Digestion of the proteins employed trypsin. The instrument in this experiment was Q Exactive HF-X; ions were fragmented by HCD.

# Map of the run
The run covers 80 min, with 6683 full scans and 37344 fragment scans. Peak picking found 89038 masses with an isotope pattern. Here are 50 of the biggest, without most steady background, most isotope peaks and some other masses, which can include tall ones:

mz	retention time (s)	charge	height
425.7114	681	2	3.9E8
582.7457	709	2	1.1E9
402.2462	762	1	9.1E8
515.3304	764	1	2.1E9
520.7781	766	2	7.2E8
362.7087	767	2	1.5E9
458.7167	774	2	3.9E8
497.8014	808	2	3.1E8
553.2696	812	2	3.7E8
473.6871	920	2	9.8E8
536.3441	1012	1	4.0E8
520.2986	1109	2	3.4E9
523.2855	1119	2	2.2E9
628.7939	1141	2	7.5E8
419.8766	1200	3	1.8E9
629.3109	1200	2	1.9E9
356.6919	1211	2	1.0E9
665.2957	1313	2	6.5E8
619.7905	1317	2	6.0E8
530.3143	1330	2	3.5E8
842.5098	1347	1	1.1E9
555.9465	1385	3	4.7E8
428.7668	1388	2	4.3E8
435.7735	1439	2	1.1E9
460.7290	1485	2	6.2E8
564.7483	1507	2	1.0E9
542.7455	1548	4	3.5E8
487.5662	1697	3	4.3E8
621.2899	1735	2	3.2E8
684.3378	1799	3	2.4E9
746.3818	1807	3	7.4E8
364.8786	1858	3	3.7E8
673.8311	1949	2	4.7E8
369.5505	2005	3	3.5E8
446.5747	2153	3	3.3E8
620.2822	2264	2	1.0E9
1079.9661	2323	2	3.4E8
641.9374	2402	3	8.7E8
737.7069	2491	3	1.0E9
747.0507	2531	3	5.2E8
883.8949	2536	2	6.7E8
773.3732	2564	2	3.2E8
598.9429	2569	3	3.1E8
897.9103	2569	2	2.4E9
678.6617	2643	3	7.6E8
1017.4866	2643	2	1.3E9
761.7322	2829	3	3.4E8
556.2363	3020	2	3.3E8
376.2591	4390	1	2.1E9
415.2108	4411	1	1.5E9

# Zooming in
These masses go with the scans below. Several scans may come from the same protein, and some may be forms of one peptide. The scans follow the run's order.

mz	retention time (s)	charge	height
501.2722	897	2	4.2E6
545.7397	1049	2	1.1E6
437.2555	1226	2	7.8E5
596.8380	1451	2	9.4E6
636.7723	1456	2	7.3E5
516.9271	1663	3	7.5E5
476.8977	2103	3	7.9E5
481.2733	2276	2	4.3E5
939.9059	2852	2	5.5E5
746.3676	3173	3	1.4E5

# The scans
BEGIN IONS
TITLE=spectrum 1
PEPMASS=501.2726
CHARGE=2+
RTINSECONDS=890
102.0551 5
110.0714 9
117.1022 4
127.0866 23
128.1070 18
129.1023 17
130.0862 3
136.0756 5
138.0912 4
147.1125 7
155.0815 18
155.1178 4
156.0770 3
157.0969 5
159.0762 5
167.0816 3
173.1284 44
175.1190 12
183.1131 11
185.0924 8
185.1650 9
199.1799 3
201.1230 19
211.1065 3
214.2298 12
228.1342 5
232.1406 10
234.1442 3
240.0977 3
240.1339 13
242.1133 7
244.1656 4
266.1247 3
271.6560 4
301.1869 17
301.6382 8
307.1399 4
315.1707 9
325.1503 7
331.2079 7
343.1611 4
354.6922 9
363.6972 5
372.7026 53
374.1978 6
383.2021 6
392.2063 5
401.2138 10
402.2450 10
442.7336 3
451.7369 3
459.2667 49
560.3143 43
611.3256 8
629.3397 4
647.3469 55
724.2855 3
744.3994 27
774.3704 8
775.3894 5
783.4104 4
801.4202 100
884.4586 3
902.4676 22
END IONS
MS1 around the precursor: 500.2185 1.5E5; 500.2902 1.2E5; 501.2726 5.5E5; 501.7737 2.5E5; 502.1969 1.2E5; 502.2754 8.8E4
Putative IDs: {"VTGPSTGAVGR": "99%"}
Peak identities: 127.0866 int GP-CO, 129.1023 int VG-CO, 155.0815 int GP, 157.0969 int VG, 159.0762 int TG, 167.0816 int PS-H2O, 173.1284 a2, 175.1190 y1, 183.1131 b2-H2O, 185.0924 int PS, 201.1230 b2, 228.1342 int GAV, 232.1406 y2, 240.1339 b3-H2O, 242.1133 int GPS, 271.6560 y6-H2O²⁺, 315.1707 y7-H2O²⁺, 331.2079 y3, 343.1611 int TGPS, 363.6972 y8-H2O²⁺, 372.7026 y8²⁺, 392.2063 y9-H2O²⁺, 401.2138 y9²⁺, 402.2450 y4, 442.7336 y10-H2O²⁺, 451.7369 y10²⁺, 459.2667 y5, 560.3143 y6, 629.3397 y7-H2O, 647.3469 y7, 744.3994 y8, 783.4104 y9-H2O, 801.4202 y9, 884.4586 y10-H2O, 902.4676 y10

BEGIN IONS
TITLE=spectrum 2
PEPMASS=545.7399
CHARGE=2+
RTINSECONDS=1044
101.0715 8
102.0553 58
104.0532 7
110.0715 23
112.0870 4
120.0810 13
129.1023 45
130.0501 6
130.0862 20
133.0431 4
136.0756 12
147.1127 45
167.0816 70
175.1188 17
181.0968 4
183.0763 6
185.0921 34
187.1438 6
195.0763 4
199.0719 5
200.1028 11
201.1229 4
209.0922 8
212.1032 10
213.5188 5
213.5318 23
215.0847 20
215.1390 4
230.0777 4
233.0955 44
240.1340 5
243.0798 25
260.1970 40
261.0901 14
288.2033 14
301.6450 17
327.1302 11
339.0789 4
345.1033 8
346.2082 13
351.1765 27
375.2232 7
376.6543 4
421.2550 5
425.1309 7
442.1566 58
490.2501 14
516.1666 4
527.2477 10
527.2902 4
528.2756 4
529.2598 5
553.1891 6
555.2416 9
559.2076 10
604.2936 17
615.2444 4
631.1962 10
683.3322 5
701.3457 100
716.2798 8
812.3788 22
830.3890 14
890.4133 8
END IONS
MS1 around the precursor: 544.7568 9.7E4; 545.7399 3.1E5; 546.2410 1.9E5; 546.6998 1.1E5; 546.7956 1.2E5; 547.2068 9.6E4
Putative IDs: {"EMEPNDDIK": "99%"}
Peak identities: 102.0553 a1, 104.0532 Imm-M, 129.1023 y1-H2O, 130.0862 y1-NH3, 147.1127 y1, 212.1032 int PN, 230.0777 int ND, 233.0955 a2, 243.0798 b2-H2O, 260.1970 y2, 261.0901 b2, 327.1302 int PND, 345.1033 int NDD, 351.1765 y6²⁺, 375.2232 y3, 442.1566 int PNDD, 490.2501 y4, 555.2416 int PNDDI, 604.2936 y5, 683.3322 y6-H2O, 701.3457 y6, 812.3788 y7-H2O, 830.3890 y7

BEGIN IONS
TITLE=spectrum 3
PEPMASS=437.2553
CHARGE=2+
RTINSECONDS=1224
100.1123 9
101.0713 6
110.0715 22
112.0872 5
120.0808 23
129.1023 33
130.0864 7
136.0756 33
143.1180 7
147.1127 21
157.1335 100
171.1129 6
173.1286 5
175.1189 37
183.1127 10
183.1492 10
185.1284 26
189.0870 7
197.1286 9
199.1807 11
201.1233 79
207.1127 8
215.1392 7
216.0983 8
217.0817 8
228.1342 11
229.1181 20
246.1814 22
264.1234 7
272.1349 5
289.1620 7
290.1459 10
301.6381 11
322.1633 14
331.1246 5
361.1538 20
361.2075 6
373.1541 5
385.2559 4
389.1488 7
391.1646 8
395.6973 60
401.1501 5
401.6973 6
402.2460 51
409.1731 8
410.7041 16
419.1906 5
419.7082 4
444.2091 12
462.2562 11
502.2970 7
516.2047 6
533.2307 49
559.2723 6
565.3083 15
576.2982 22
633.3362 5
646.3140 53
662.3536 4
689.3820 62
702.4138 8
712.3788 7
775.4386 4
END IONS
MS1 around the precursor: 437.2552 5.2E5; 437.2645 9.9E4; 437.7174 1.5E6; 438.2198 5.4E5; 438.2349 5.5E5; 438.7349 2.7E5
Putative IDs: {"AILNTDVK": "98%"}
Peak identities: 129.1023 y1-H2O, 130.0864 y1-NH3, 147.1127 y1, 157.1335 a2, 185.1284 b2, 246.1814 y2, 331.1246 int NTD, 361.2075 y3, 444.2091 int LNTD, 462.2562 y4, 559.2723 y5-NH3, 576.2982 y5, 689.3820 y6

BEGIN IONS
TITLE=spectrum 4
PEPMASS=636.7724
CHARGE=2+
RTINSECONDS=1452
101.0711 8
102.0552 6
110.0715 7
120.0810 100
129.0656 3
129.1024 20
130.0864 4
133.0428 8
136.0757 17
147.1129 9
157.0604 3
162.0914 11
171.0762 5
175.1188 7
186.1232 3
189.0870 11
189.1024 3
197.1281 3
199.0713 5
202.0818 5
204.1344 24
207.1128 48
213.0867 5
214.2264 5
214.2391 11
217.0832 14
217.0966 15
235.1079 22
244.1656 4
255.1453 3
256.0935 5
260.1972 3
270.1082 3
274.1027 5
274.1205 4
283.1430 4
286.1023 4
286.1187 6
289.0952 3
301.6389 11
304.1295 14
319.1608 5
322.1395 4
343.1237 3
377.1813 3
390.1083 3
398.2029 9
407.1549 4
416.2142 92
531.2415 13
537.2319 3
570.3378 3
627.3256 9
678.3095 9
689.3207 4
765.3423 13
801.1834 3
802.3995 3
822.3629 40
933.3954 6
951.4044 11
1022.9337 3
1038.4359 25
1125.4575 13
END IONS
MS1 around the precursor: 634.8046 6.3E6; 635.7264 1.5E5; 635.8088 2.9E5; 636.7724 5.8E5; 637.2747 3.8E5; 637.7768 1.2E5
Putative IDs: {"FSSEGSFDPDGK": "99%"}
Peak identities: 102.0552 Imm-E, 120.0810 Imm-F, 129.1024 y1-H2O, 130.0864 y1-NH3, 147.1129 y1, 186.1232 y2-H2O, 189.0870 int SE-CO, 199.0713 int SE-H2O, 204.1344 y2, 207.1128 a2, 213.0867 int DP, 217.0832 int SE, 217.0966 b2-H2O, 235.1079 b2, 256.0935 int SEG-H2O, 270.1082 int PDG, 274.1027 int SEG, 304.1295 b3-H2O, 319.1608 y3, 322.1395 b3, 398.2029 y4-H2O, 407.1549 int GSFD, 416.2142 y4, 531.2415 y5, 678.3095 y6, 765.3423 y7, 822.3629 y8, 933.3954 y9-H2O, 951.4044 y9, 1038.4359 y10

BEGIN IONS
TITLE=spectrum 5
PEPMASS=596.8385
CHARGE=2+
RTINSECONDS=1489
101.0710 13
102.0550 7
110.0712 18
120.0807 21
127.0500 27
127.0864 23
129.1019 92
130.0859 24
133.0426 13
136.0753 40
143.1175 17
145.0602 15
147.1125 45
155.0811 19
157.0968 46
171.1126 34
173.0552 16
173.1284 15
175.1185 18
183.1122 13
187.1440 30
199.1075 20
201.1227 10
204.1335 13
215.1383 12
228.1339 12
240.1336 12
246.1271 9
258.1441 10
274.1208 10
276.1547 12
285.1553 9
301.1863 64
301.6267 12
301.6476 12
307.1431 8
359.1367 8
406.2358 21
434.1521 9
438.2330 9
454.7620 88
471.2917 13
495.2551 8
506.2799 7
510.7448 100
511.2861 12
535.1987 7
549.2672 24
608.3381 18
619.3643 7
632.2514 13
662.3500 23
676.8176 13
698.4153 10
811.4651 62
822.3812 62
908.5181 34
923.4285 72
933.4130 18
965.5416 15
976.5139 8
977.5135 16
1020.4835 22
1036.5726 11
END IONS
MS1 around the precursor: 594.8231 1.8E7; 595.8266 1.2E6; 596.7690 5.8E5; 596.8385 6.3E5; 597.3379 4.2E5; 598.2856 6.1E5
Putative IDs: {"KTALGKFNGEK": "65%", "RTVFLVNSEK": "5%"}
Peak identities, taking the likeliest candidate: 102.0550 Imm-E, 120.0807 Imm-F, 129.1019 y1-H2O, 130.0859 y1-NH3, 147.1125 y1, 258.1441 y2-H2O, 276.1547 y2, 301.1863 b3, 438.2330 y8-NH3²⁺, 471.2917 b5

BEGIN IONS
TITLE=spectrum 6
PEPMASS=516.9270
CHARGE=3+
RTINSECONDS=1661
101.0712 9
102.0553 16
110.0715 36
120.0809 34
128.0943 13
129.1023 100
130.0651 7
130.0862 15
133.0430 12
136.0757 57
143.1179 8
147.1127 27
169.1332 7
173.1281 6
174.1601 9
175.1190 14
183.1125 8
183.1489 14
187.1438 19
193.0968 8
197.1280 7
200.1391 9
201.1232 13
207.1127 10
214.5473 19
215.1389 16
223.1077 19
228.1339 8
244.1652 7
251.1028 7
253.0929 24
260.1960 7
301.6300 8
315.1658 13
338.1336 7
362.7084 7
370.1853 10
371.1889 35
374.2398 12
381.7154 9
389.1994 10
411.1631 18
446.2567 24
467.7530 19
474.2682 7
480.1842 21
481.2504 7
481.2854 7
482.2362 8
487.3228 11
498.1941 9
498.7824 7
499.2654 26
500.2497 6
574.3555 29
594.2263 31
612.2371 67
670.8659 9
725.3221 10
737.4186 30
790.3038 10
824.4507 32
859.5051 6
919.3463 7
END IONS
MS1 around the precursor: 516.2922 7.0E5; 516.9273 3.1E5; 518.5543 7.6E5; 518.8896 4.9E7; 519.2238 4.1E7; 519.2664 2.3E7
Putative IDs: {"HDSASNISYSLNIK": "99%"}
Peak identities: 110.0715 Imm-H, 129.1023 y1-H2O, 130.0862 y1-NH3, 136.0757 Imm-Y, 147.1127 y1, 173.1281 int IS-CO, 183.1125 int IS-H2O, 200.1391 int NI-CO, 201.1232 int IS, 223.1077 int SY-CO, 228.1339 int NI, 244.1652 y4²⁺, 251.1028 int SY, 253.0929 b2, 260.1960 y2, 315.1658 int SNI, 338.1336 int SYS, 374.2398 y3, 411.1631 b4, 480.1842 b5-H2O, 487.3228 y4, 498.1941 b5, 574.3555 y5, 594.2263 b6-H2O, 612.2371 b6, 725.3221 b7, 737.4186 y6, 824.4507 y7

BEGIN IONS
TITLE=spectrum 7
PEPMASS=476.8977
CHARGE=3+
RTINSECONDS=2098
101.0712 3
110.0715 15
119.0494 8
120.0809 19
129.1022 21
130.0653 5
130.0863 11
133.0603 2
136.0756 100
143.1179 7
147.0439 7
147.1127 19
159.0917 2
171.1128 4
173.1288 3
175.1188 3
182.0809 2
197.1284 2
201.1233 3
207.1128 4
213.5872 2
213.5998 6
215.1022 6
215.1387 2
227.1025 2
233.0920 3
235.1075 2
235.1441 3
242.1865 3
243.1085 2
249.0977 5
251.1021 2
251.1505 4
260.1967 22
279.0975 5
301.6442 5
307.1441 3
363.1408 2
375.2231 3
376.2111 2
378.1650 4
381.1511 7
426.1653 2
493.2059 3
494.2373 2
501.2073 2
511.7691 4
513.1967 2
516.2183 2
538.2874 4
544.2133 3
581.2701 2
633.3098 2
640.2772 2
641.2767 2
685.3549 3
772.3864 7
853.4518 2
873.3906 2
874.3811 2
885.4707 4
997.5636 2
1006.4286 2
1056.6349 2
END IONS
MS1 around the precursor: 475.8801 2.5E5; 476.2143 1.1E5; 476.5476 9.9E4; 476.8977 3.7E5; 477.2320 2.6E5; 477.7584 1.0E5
Putative IDs: {"YDQHLSFYDLK": "99%"}
Peak identities: 101.0712 Imm-Q, 110.0715 Imm-H, 120.0809 Imm-F, 129.1022 y1-H2O, 130.0863 y1-NH3, 136.0756 Imm-Y, 147.1127 y1, 173.1288 int LS-CO, 201.1233 int LS, 207.1128 int SF-CO, 235.1075 int SF, 242.1865 y2-H2O, 251.1021 a2, 251.1505 int HL, 260.1967 y2, 279.0975 b2, 375.2231 y3, 381.1511 int DQH, 426.1653 int FYD, 494.2373 int DQHL, 511.7691 y8²⁺, 513.1967 int SFYD, 516.2183 a4, 538.2874 y4, 544.2133 b4, 633.3098 y10²⁺, 640.2772 b5-NH3, 685.3549 y5, 772.3864 y6, 873.3906 b7-H2O, 885.4707 y7

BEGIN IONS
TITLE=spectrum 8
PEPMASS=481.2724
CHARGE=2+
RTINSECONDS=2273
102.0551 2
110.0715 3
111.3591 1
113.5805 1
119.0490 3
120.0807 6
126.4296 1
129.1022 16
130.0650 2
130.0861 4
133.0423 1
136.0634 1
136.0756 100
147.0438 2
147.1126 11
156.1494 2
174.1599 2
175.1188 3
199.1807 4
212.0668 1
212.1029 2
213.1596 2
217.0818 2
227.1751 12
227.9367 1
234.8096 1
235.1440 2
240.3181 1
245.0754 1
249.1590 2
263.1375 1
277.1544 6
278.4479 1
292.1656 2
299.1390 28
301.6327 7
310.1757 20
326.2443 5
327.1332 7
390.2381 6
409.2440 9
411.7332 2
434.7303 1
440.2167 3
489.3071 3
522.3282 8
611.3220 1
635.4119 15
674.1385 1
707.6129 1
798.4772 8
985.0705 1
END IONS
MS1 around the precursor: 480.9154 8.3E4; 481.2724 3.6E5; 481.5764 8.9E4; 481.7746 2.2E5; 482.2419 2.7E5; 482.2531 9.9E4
Putative IDs: {"YYLLVYK": "99%"}
Peak identities: 129.1022 y1-H2O, 130.0861 y1-NH3, 136.0756 Imm-Y, 147.1126 y1, 199.1807 int LL-CO, 213.1596 int LV, 227.1751 int LL, 235.1440 int VY-CO, 249.1590 int YL-CO, 263.1375 int VY, 277.1544 int YL, 292.1656 y2-H2O, 299.1390 a2, 310.1757 y2, 326.2443 int LLV, 327.1332 b2, 390.2381 int YLL, 409.2440 y3, 440.2167 b3, 489.3071 int YLLV, 522.3282 y4, 635.4119 y5, 798.4772 y6

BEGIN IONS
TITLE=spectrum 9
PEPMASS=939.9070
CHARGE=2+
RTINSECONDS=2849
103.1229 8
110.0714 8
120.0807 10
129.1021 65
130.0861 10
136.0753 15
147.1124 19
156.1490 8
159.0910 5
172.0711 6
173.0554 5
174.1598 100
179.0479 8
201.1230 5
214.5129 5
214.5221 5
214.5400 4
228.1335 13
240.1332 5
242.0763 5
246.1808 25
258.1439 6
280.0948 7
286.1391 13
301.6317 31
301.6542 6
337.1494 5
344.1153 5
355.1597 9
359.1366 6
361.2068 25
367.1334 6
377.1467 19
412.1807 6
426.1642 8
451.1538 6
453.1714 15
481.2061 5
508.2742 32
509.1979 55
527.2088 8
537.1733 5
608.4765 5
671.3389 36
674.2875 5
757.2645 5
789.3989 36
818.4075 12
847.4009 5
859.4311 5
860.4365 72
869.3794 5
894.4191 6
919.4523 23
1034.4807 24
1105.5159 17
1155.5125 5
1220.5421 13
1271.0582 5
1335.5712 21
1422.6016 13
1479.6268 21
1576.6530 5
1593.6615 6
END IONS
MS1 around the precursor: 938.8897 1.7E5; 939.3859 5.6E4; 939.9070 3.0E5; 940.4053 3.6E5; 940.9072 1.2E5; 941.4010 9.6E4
Putative IDs: {"GDLNGSDDADTFYFDVK": "99%"}
Peak identities: 120.0807 Imm-F, 129.1021 y1-H2O, 130.0861 y1-NH3, 136.0753 Imm-Y, 147.1124 y1, 173.0554 b2, 246.1808 y2, 258.1439 a3, 286.1391 b3, 361.2068 y3, 426.1642 int YFD, 508.2742 y4, 527.2088 b6-NH3, 671.3389 y5, 757.2645 b8-NH3, 818.4075 y6, 919.4523 y7, 1034.4807 y8, 1105.5159 y9, 1220.5421 y10, 1335.5712 y11, 1422.6016 y12, 1479.6268 y13, 1576.6530 y14-NH3, 1593.6615 y14

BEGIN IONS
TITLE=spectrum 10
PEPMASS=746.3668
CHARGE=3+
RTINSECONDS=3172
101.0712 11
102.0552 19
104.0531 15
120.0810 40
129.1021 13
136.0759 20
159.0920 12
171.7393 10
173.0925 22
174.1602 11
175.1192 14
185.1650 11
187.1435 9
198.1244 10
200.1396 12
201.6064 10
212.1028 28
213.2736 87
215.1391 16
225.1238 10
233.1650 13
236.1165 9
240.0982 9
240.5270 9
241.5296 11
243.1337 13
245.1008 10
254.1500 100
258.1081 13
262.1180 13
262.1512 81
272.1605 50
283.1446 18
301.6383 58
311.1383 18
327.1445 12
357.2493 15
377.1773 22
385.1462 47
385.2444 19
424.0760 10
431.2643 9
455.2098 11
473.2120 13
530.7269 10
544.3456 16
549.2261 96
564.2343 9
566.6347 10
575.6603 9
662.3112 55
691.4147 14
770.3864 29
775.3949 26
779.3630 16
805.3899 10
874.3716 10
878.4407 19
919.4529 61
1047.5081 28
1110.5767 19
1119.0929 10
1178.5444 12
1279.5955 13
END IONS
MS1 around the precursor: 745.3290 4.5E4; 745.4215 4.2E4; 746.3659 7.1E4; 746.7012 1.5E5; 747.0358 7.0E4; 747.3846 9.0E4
Putative IDs: {"ATVIPNFNTTMQGSLLGDDSR": "99%"}
Peak identities: 101.0712 Imm-Q, 104.0531 Imm-M, 120.0810 Imm-F, 173.0925 b2, 175.1192 y1, 212.1028 int PN, 254.1500 b3-H2O, 262.1180 int NF, 262.1512 y2, 272.1605 b3, 357.2493 a4, 377.1773 y3, 385.2444 b4, 473.2120 int PNFN, 549.2261 y5, 662.3112 y6, 775.3949 y7, 919.4529 y9, 1047.5081 y10, 1178.5444 y11, 1279.5955 y12

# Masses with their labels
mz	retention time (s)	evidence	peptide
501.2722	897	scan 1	VTGPSTGAVGR
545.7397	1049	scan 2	EMEPNDDIK
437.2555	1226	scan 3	AILNTDVK
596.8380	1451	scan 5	KTALGKFNGEK (uncertain)
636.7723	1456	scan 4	FSSEGSFDPDGK
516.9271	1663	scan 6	HDSASNISYSLNIK
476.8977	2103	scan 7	YDQHLSFYDLK
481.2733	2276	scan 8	YYLLVYK
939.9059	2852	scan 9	GDLNGSDDADTFYFDVK
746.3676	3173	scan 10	ATVIPNFNTTMQGSLLGDDSR